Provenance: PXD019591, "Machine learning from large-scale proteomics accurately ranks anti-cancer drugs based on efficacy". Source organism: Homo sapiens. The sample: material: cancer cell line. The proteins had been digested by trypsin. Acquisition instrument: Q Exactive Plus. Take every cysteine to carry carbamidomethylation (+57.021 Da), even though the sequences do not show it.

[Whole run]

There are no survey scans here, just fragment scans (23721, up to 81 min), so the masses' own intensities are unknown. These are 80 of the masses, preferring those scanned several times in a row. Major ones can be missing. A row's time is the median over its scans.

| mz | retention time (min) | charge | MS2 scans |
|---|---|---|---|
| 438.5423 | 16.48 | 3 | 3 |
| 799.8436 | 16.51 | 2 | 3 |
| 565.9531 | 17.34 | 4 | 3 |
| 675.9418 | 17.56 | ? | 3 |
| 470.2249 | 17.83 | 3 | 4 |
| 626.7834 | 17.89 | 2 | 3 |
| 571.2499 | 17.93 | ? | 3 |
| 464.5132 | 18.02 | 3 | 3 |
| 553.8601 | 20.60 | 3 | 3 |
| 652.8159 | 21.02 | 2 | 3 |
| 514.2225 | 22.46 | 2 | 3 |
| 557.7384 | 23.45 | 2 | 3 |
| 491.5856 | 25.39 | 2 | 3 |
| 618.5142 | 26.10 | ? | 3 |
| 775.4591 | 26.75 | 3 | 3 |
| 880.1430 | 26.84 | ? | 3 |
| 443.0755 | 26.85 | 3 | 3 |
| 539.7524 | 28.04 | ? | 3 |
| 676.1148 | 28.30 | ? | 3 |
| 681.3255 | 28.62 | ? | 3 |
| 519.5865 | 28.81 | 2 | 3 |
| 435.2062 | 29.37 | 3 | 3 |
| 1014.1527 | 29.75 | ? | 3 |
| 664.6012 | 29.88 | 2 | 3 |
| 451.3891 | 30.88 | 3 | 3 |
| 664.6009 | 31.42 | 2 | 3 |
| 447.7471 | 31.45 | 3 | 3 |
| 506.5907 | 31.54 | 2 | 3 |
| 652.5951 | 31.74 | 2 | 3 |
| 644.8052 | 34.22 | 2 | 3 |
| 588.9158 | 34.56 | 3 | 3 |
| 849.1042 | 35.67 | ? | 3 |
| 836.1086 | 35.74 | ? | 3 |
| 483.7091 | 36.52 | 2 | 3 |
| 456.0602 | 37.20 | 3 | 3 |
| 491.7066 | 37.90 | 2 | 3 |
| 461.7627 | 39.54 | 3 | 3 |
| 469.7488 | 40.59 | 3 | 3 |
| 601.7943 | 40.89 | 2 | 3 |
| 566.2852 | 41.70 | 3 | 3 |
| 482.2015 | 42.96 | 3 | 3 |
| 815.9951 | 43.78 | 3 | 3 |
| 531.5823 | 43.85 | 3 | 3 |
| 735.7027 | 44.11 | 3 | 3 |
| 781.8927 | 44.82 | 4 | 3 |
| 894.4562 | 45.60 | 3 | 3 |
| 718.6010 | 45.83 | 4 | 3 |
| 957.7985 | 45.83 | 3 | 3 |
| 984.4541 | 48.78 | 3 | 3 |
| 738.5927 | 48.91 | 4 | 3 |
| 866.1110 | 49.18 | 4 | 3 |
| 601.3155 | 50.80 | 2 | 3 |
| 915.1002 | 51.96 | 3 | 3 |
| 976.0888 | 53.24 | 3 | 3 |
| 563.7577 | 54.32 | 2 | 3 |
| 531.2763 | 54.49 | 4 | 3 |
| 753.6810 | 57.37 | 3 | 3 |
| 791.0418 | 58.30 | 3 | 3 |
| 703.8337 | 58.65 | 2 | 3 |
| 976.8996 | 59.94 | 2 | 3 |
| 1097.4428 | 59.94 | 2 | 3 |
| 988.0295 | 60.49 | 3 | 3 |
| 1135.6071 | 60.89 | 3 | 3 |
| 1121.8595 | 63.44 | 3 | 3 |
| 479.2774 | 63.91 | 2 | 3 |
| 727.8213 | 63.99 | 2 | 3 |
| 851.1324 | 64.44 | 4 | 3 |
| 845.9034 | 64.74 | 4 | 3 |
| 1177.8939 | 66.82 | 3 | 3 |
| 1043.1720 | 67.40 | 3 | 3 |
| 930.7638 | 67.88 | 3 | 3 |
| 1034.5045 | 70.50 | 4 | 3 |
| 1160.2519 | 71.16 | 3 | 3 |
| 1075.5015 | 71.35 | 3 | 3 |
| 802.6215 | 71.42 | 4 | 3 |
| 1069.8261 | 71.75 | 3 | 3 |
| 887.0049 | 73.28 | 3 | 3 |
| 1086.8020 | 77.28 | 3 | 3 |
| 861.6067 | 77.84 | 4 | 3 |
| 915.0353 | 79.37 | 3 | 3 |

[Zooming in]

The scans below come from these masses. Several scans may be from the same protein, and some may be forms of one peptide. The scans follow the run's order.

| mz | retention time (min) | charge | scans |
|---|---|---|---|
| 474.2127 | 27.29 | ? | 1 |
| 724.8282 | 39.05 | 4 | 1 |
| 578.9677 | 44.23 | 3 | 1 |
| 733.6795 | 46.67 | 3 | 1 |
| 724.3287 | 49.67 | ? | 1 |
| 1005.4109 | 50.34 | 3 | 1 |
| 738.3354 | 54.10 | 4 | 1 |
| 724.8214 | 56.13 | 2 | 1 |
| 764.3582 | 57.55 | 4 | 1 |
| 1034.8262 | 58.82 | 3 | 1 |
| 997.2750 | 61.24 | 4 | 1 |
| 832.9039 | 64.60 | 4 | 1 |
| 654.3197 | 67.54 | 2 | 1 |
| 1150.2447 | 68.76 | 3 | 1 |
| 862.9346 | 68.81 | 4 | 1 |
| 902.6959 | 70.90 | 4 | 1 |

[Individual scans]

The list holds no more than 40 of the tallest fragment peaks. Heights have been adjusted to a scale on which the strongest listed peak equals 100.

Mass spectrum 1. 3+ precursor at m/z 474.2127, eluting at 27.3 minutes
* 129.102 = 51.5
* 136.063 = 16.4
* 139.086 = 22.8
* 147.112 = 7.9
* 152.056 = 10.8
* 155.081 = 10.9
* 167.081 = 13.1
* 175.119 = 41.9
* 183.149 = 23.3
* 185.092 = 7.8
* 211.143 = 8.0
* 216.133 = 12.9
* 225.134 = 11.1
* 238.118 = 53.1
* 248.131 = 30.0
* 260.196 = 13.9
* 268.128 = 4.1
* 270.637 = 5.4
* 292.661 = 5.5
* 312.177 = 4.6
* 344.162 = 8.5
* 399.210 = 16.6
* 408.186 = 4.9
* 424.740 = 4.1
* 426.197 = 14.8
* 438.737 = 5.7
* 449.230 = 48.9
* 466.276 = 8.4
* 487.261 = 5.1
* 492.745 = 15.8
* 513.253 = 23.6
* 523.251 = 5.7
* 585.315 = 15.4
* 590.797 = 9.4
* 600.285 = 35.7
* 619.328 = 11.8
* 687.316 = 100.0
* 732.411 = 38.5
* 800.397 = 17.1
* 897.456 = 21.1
Ions assigned:
687.316  y6
238.118  b3-H3PO4
449.230  y8^2
175.119  y1
600.285  y5
513.253  y4
183.149  int PI-CO
897.456  y8
800.397  y7
399.210  y3
492.745  y9^2
426.197  b5-H3PO4
167.081  b2-H3PO4
344.162  y6^2
211.143  int PI
185.092  int SP
523.251  b6-H3PO4
312.177  y2
Proposed sequence: S(+79.97)PATSPISSNSHR [95%]
From: Dual E2 ubiquitin-conjugating enzyme/E3 ubiquitin-protein ligase BIRC6 (BIRC6, Q9NR09)

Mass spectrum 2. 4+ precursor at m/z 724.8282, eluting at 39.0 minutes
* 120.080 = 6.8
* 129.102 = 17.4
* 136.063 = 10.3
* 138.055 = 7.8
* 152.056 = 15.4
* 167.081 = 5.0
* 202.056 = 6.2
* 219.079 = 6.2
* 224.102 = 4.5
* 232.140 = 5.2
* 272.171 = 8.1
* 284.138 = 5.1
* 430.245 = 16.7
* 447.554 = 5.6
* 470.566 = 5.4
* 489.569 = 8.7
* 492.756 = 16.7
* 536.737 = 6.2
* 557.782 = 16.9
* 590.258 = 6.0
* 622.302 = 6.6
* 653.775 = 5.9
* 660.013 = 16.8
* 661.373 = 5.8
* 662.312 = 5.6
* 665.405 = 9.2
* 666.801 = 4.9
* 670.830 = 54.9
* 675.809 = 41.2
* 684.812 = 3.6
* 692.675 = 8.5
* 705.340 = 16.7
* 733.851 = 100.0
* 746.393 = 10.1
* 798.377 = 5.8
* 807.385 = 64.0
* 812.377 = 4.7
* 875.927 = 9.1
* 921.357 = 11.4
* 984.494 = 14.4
Ions assigned:
733.851  y14-H3PO4^2
807.385  y15-H3PO4^2
670.830  y12^2
557.782  y10^2
705.340  y13-H3PO4^2
120.080  immonium F
622.302  y11^2
219.079  b2
536.737  b11^2
447.554  y12^3
662.312  y12-NH3^2
Proposed sequence: AM(+15.99)KPPGGESSNLFGS(+79.97)PEEATPSSRPNR [90%]
From: Jupiter microtubule associated homolog 2 (JPT2, Q9H910)

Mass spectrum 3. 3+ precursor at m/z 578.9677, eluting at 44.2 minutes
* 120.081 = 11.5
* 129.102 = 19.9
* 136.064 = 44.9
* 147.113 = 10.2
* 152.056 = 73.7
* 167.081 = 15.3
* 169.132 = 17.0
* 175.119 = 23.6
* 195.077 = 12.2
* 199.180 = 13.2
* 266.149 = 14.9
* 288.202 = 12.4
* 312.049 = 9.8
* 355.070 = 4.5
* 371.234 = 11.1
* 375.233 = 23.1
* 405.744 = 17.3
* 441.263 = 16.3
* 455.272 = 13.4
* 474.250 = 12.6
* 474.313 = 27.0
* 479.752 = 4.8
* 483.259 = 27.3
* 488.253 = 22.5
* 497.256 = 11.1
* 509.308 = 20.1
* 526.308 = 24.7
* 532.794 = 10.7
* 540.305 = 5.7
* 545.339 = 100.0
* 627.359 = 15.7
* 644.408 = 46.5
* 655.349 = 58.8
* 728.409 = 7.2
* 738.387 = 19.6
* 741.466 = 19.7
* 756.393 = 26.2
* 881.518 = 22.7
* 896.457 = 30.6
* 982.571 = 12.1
Ions assigned:
545.339  y5
655.349  b6
644.408  y6
896.457  b9-H3PO4
756.393  b7
526.308  b5
175.119  y1
375.233  y3
881.518  y9-H3PO4
741.466  y7
738.387  b7-H2O
405.744  y8-H3PO4^2
441.263  y9-H3PO4^2
627.359  a6
455.272  b4
288.202  y2
982.571  y10-H3PO4
371.234  y7^2
497.256  b10-H3PO4^2
Proposed sequence: RQGLAETAS(+79.97)PVAVSLR [99%]
From: Pericentriolar material 1 protein (PCM1, Q15154)

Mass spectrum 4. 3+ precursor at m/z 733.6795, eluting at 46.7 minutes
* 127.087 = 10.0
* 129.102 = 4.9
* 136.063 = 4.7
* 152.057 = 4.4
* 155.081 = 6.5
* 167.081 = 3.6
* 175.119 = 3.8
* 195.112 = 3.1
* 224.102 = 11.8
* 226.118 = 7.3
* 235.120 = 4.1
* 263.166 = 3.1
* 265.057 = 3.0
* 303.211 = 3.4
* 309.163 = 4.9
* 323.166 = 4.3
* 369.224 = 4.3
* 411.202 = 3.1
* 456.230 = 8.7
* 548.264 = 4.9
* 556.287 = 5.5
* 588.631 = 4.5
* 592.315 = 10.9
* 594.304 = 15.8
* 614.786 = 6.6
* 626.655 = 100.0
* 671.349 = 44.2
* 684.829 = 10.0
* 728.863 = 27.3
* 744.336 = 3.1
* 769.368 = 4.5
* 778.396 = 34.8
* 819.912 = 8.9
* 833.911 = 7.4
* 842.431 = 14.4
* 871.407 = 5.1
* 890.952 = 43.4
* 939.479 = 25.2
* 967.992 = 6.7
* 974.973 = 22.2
Ions assigned:
626.655  y17^3
671.349  y12^2
890.952  y16^2
778.396  y14^2
728.863  y13^2
939.479  y17^2
842.431  y15^2
224.102  b3-H3PO4
592.315  y10^2
127.087  int PG-CO
833.911  y15-NH3^2
226.118  int PQ
967.992  y18^2
155.081  int PG
369.224  y3
175.119  y1
167.081  b2-H3PO4
195.112  int PP
263.166  y4^2
265.057  b2
Proposed sequence: S(+79.97)PGPPQVDGTPTMSLERPPR [99%]
From: Phosphoinositide 3-kinase adapter protein 1 (PIK3AP1, Q6ZUJ8)

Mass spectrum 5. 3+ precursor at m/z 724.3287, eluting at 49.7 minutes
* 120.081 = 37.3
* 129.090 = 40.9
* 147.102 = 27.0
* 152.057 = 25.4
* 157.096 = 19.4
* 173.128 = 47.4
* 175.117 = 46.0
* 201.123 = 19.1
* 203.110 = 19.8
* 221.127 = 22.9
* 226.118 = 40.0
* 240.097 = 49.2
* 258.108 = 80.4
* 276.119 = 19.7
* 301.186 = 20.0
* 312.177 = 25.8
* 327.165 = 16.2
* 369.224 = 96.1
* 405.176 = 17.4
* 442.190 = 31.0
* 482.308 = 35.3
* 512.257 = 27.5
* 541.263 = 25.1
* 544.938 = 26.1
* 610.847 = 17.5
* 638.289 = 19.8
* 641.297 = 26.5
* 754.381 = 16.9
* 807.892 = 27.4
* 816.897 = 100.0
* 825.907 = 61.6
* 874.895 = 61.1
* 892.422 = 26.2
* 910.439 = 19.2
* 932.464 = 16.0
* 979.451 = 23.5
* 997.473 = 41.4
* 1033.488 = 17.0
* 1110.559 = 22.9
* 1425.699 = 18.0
Ions assigned:
258.108  b3-H2O
825.907  y15-H3PO4^2
874.895  y15^2
175.117  y1
997.473  y9-H3PO4
120.081  immonium F
442.190  int PQTD
512.257  y4
641.297  y5
312.177  y2
541.263  int PQTDV
1110.559  y10-H3PO4
276.119  b3
910.439  y8-H3PO4
1425.699  y13-H3PO4
405.176  b4-H2O
754.381  y6
327.165  int PQT
Proposed sequence: SSTFPQTDVLSS(+79.97)SLEAEHR [50%]; else SSTFPQTDVLSSS(+79.97)LEAEHR [40%]
The peaks do not settle the modification site.
From: Vasculin (GPBP1, Q86WP2)

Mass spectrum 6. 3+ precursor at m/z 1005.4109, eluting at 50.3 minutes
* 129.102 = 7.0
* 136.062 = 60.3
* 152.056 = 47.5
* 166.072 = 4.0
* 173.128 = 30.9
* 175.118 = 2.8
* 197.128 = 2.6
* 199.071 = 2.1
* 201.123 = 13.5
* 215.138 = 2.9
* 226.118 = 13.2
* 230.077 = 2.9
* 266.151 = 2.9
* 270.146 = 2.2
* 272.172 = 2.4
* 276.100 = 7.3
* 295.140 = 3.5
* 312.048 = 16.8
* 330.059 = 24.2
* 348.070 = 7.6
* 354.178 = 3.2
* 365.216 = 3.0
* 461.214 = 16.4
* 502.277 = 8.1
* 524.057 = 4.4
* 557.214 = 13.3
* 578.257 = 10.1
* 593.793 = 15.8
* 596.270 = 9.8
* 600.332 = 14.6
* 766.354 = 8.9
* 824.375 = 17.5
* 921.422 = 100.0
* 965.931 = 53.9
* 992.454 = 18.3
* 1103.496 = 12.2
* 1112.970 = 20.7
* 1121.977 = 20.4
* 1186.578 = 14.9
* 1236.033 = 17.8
Ions assigned:
921.422  y9
992.454  y10
824.375  y8
461.214  y9^2
557.214  y5
1103.496  y11-NH3
578.257  b7-H2O
596.270  b7
502.277  int PPAVH
276.100  y2
354.178  int PQQ
365.216  int PPAV
266.151  int APP
Proposed sequence: GPGPGTEPALCGS(+79.97)GPSS(+79.97)PQQAPPAVHSGPC [30%]; else GPGPGTEPALCGSGPS(+79.97)S(+79.97)PQQAPPAVHSGPC [20%]; else GPGPGTEPALCGS(+79.97)GPS(+79.97)SPQQAPPAVHSGPC [5%]
The peaks do not settle the modification site.
From: Isoform A of Megakaryocyte and platelet inhibitory receptor G6b (MPIG6B, O95866-2) (or a close relative), if the peptide is right

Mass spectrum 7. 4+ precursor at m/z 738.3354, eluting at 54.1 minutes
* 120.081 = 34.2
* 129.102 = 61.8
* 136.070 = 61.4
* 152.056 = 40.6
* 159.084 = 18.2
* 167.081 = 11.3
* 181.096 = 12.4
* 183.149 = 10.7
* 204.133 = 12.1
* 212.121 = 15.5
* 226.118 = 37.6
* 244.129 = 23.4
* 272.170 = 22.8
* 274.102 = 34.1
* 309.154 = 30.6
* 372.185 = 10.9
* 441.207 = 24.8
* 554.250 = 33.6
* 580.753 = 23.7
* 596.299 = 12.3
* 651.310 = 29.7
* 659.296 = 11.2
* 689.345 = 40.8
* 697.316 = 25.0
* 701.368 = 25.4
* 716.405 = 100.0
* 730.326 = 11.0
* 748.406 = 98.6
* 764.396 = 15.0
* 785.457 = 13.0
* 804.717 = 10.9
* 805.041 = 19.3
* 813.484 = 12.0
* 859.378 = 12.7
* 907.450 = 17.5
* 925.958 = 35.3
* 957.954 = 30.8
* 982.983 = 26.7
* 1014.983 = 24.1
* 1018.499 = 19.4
Ions assigned:
716.405  y12-CH4SO^2
748.406  y12^2
226.118  b2-H2O
925.958  y16-CH4SO^2
957.954  y16^2
651.310  y5
982.983  y17-CH4SO^2
441.207  b4-H3PO4
1014.983  y17^2
244.129  b2
764.396  y6
813.484  y7-CH4SO
372.185  b3
804.717  y21^3
Proposed sequence: DKQS(+79.97)PSQANGCSDHRPIDILEM(+15.99)LSR [80%]; else DKQSPS(+79.97)QANGCSDHRPIDILEM(+15.99)LSR [5%]
The peaks do not settle the modification site.
From: mRNA-decapping enzyme 1A (DCP1A, Q9NPI6)

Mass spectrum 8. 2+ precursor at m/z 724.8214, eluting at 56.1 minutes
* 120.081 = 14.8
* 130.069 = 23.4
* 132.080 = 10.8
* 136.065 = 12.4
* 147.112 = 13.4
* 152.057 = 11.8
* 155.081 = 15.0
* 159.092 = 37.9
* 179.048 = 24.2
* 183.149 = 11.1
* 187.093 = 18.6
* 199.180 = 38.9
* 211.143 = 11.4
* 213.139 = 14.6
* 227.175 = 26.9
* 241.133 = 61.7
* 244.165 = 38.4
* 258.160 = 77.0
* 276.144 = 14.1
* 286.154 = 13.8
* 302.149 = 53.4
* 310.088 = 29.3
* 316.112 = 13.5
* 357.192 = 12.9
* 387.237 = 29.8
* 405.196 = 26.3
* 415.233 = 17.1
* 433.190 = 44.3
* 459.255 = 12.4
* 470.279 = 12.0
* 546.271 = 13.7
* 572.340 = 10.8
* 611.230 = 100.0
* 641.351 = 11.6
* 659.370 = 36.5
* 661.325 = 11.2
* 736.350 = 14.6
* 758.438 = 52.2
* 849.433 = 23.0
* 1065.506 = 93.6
Ions assigned:
1065.506  y9-H3PO4
258.160  a2
159.092  immonium W
405.196  y3
849.433  y7-H3PO4
736.350  y6-H3PO4
286.154  b2
147.112  y1
Proposed sequence: WVSELS(+79.97)YVEEK [90%]
From: Pericentriolar material 1 protein (PCM1, Q15154)

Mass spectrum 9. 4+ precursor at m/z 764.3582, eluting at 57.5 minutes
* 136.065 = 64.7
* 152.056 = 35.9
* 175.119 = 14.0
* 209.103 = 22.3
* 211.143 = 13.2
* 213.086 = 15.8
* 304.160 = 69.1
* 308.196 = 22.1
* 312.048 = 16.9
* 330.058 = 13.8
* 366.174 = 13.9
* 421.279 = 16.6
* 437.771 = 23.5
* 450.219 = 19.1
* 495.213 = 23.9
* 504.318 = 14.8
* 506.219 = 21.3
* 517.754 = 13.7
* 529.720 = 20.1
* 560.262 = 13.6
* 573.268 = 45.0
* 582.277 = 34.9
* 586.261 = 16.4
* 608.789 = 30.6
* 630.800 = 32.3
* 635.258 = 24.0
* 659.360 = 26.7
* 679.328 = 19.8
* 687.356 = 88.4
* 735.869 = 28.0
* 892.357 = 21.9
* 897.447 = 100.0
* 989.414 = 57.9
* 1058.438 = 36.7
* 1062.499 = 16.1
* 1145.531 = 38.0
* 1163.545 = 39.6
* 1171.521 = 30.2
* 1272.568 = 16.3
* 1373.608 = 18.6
Ions assigned:
897.447  y16-H3PO4^2
687.356  b6
304.160  y2
989.414  y8
573.268  b10-H2O^2
1163.545  b10
1145.531  b10-H2O
1058.438  y9-H3PO4
582.277  b10^2
630.800  b11^2
1171.521  y10-H3PO4
735.869  b13^2
659.360  a6
635.258  y5
495.213  y8^2
209.103  b2
308.196  int PPL
892.357  y7
506.219  y4
529.720  y9-H3PO4^2
679.328  b12^2
450.219  b8^2
1373.608  y12-H3PO4
421.279  int PPLL
586.261  y10-H3PO4^2
1272.568  y11-H3PO4
1062.499  b9
213.086  int PD
175.119  y1
366.174  int HLD
211.143  int IP
Proposed sequence: AHLDHIPDYTPPLLTTIS(+79.97)PEQESDER [99%]
From: CLK4-associating serine/arginine rich protein (CLASRP, Q8N2M8)

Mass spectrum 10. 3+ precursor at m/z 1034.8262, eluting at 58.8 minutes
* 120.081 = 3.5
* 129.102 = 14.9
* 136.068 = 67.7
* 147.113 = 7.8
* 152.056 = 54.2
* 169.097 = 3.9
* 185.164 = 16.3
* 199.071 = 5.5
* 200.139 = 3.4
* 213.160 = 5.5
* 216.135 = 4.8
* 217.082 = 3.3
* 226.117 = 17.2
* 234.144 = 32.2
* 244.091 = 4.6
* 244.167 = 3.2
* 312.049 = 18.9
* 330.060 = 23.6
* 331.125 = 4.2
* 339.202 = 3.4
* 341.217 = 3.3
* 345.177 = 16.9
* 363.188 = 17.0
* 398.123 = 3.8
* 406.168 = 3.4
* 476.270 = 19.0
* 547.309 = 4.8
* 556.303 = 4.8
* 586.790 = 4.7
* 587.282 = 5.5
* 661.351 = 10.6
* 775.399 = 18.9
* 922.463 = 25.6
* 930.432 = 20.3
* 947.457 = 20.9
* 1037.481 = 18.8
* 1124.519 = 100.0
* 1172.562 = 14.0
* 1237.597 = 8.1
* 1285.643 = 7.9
Ions assigned:
1124.519  y10
234.144  y2
922.463  y8
947.457  b8
930.432  b8-NH3
476.270  y4
775.399  y7
1037.481  y9
226.117  int PAG
363.188  y3
345.177  y3-H2O
185.164  a2
129.102  y1-H2O
1172.562  b11
661.351  y6
1237.597  y11
1285.643  b12
147.113  y1
199.071  int SE-H2O
213.160  b2
547.309  y5
216.135  y2-H2O
556.303  b5
244.091  int EN
331.125  int SEN
169.097  int PA
120.081  immonium F
406.168  int NQY
339.202  int PAGL
217.082  int SE
Proposed sequence: VITNQYNNPAGLYSSENISN(+0.98)FNNALESK [99%]
From: PDZ and LIM domain protein 1 (PDLIM1, O00151)

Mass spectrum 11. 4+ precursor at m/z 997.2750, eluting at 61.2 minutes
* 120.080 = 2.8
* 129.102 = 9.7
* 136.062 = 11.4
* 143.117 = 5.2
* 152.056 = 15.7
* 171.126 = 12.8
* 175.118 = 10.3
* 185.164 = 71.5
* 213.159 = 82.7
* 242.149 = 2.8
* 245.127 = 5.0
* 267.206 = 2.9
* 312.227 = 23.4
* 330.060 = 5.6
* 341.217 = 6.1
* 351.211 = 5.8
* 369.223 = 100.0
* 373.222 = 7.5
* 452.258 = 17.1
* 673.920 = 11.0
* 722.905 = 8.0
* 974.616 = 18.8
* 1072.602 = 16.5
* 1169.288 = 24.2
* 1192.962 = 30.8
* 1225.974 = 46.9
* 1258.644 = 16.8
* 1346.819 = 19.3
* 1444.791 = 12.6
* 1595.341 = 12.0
Ions assigned:
369.223  y3
213.159  b2
185.164  a2
312.227  b3
1346.819  y12-H3PO4
974.616  y9-H3PO4
452.258  y4-H3PO4
1258.644  y34^3
1444.791  y12
1595.341  y28^2
673.920  y12-H3PO4^2
175.118  y1
722.905  y12^2
373.222  int PFK
351.211  y3-H2O
245.127  int PF
120.080  immonium F
242.149  int IQ
Proposed sequence: IVVAGNNEDVSFSRPADLDLIQSTPFKPLALKT(+79.97)PPR [60%]
From: Mitochondrial fission factor (MFF, Q9GZY8), if the peptide is right

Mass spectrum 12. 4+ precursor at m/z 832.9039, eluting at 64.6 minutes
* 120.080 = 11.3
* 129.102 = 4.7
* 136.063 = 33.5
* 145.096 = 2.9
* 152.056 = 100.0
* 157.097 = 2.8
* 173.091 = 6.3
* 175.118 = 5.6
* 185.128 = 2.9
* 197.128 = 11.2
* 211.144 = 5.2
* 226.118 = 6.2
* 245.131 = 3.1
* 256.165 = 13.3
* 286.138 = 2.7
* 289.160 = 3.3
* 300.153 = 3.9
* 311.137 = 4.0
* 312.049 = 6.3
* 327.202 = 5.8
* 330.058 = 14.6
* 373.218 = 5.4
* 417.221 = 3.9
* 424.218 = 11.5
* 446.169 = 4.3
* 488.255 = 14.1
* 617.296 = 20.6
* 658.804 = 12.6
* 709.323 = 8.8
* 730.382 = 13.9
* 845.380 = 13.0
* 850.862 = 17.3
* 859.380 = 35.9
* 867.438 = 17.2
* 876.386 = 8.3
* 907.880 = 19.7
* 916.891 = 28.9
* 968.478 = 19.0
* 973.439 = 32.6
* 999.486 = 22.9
Ions assigned:
859.380  y15^2
973.439  y17^2
916.891  y16^2
999.486  b10
617.296  y5
907.880  y16-H2O^2
968.478  y8
850.862  y15-NH3^2
867.438  y7
488.255  y4
730.382  y6
256.165  b3
658.804  y11^2
424.218  b5-NH3
709.323  y12^2
173.091  int TA
327.202  b4
175.118  y1
446.169  int CIGD
417.221  y3
300.153  y5-H2O^2
289.160  y2
185.128  int AL
145.096  int TA-CO
286.138  int IGD
Proposed sequence: AALANLCIGDVITAIDGENTSNM(+15.99)THLEAQNR [99%]
From: PDZ and LIM domain protein 1 (PDLIM1, O00151)

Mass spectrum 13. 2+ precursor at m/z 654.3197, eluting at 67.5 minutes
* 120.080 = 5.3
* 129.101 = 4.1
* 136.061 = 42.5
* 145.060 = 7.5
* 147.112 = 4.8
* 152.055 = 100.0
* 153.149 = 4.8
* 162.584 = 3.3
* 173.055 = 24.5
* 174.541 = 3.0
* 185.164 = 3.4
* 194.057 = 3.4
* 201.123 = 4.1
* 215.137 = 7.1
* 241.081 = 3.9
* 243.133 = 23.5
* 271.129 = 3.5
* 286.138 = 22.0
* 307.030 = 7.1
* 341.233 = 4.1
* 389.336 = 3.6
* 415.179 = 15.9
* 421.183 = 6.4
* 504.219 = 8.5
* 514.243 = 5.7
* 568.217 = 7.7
Ions assigned:
173.055  b1
286.138  b2
415.179  b3
504.219  y4-CH4SO
568.217  y4
145.060  a1
421.183  y3
514.243  b4
147.112  y1
129.101  y1-H2O
Proposed sequence: (+43.01)-ELEVLLM(+15.99)CNK [90%]
From: Large ribosomal subunit protein eL32 (RPL32, P62910)

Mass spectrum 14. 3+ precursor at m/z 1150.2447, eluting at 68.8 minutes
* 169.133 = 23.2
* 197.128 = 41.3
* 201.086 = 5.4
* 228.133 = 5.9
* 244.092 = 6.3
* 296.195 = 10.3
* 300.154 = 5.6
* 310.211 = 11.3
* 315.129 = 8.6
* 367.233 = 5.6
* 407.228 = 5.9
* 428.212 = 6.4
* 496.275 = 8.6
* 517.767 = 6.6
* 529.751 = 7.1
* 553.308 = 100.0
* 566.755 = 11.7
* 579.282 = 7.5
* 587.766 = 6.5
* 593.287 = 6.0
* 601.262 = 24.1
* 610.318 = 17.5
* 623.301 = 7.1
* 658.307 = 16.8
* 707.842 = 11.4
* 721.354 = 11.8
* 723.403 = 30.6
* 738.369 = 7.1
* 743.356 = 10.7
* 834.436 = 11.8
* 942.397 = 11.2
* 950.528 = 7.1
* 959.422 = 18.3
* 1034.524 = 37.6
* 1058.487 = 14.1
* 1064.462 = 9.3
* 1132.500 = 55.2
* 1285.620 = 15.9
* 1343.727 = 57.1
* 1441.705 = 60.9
Ions assigned:
553.308  y5
1441.705  y13
1343.727  y13-H3PO4
1132.500  y10
197.128  int PV
1034.524  y10-H3PO4
169.133  int PV-CO
959.422  b9
610.318  int PVVAEN
1285.620  b12
1058.487  b10
721.354  y13^2
566.755  y10^2
310.211  int IPV
942.397  b9-NH3
296.195  int PVV
315.129  int AEN
496.275  int PVVAE
623.301  y11^2
517.767  y10-H3PO4^2
428.212  int AENI
244.092  int NE
228.133  int VQ
300.154  int VAE
367.233  int PVVA
201.086  int AE
Proposed sequence: ATMAQNENVVVQPVVAENIPVIPLSDS(+79.97)PPPSR [45%]; else ATMAQNENVVVQPVVAENIPVIPLS(+79.97)DSPPPSR [10%]
The peaks do not settle the modification site.
From: NK-tumor recognition protein (NKTR, P30414), if the peptide is right

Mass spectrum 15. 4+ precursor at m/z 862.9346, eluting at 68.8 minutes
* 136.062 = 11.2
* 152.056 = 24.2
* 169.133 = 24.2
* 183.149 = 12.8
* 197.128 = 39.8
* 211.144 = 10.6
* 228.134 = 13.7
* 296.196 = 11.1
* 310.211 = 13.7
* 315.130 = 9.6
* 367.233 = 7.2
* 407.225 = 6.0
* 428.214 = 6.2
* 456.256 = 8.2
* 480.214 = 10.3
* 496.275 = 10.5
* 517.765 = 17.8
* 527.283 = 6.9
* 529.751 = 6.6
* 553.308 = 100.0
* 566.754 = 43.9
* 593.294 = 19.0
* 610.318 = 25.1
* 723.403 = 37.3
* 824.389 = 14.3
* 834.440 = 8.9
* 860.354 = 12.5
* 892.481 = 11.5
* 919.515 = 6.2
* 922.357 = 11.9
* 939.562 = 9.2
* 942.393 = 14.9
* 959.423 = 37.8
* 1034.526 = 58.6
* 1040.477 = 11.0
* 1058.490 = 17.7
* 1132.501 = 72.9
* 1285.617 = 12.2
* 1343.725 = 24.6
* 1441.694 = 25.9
Ions assigned:
553.308  y5
1132.501  y10
1034.526  y10-H3PO4
566.754  y10^2
197.128  int PV
959.423  b9
1441.694  y13
610.318  int PVVAEN
1343.725  y13-H3PO4
169.133  int PV-CO
517.765  y10-H3PO4^2
1058.490  b10
942.393  b9-NH3
824.389  y8-H3PO4
228.134  int VQ
310.211  int IPV
183.149  int IP-CO
860.354  b8
1285.617  b12
922.357  y8
296.196  int PVV
1040.477  b10-H2O
211.144  int IP
496.275  int PVVAE
315.130  int AEN
456.256  y4
367.233  int PVVA
428.214  int AENI
Proposed sequence: ATMAQNENVVVQPVVAENIPVIPLSDS(+79.97)PPPSR [65%]; else ATMAQNENVVVQPVVAENIPVIPLS(+79.97)DSPPPSR [25%]
The peaks do not settle the modification site.
From: NK-tumor recognition protein (NKTR, P30414)

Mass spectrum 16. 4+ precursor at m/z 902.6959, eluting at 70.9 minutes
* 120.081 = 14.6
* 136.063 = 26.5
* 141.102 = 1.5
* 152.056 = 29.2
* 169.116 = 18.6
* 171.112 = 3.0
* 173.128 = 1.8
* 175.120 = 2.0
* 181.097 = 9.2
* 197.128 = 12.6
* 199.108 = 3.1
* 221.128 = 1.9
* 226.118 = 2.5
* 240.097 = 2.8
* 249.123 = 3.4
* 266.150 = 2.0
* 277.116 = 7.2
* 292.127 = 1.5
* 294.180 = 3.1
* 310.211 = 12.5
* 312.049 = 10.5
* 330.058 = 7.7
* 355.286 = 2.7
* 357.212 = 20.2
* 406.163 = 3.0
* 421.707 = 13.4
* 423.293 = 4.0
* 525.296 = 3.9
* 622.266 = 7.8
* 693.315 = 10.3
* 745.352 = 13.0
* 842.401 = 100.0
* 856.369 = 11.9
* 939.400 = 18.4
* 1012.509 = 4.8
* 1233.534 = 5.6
Ions assigned:
842.401  y7
939.400  b8-H2O
120.081  immonium F
421.707  y7^2
745.352  y6
197.128  int PV
310.211  int LPV
856.369  b7
693.315  b6
181.097  int PT-H2O
622.266  b5
277.116  int FE
1233.534  b10
1012.509  y9
423.293  int LPVL
249.123  int TF
199.108  int PT
406.163  int FEE
171.112  int GL
226.118  int QP
221.128  int TF-CO
Proposed sequence: RGS(+79.97)LQAYTFEEQPTLPVLLPTSSGLPPGWEEK [55%]
From: E3 ubiquitin-protein ligase NEDD4 (NEDD4, P46934), if the peptide is right

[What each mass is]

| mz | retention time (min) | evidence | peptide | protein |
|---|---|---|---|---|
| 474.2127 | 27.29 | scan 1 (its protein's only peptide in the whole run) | S(+79.97)PATSPISSNSHR | BIRC6 (rests on one peptide) |
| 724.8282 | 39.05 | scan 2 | AM(+15.99)KPPGGESSNLFGS(+79.97)PEEATPSSRPNR | JPT2 |
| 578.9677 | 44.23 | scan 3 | RQGLAETAS(+79.97)PVAVSLR | PCM1 |
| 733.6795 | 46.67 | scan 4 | S(+79.97)PGPPQVDGTPTMSLERPPR | PIK3AP1 |
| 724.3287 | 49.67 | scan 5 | SSTFPQTDVLSS(+79.97)SLEAEHR (site uncertain) | GPBP1 |
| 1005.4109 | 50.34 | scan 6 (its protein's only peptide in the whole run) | GPGPGTEPALCGS(+79.97)GPSS(+79.97)PQQAPPAVHSGPC (only a guess) | MPIG6B (or a close relative), if the peptide is right (rests on one peptide) |
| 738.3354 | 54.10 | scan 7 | DKQS(+79.97)PSQANGCSDHRPIDILEM(+15.99)LSR (site uncertain) | DCP1A |
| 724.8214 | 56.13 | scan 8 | WVSELS(+79.97)YVEEK | PCM1 |
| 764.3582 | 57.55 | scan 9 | AHLDHIPDYTPPLLTTIS(+79.97)PEQESDER | CLASRP |
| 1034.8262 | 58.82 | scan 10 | VITNQYNNPAGLYSSENISN(+0.98)FNNALESK | PDLIM1 |
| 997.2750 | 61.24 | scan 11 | IVVAGNNEDVSFSRPADLDLIQSTPFKPLALKT(+79.97)PPR (uncertain) | MFF, if the peptide is right |
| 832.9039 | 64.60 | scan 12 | AALANLCIGDVITAIDGENTSNM(+15.99)THLEAQNR | PDLIM1 |
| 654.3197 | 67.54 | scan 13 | (+43.01)-ELEVLLM(+15.99)CNK | RPL32 |
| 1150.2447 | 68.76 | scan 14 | ATMAQNENVVVQPVVAENIPVIPLSDS(+79.97)PPPSR (only a guess) | NKTR, if the peptide is right |
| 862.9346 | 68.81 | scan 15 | ATMAQNENVVVQPVVAENIPVIPLSDS(+79.97)PPPSR (site uncertain) | NKTR |
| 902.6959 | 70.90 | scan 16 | RGS(+79.97)LQAYTFEEQPTLPVLLPTSSGLPPGWEEK (uncertain) | NEDD4, if the peptide is right |

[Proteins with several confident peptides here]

- Scans 3 and 8: 2 peptides of Pericentriolar material 1 protein (PCM1, Q15154). These scans cover residues 853-868 and 986-996 of its 2024 residues.
- Scans 10 and 12: 2 peptides of PDZ and LIM domain protein 1 (PDLIM1, O00151). These scans cover residues 39-69 and 139-166 of its 329 residues.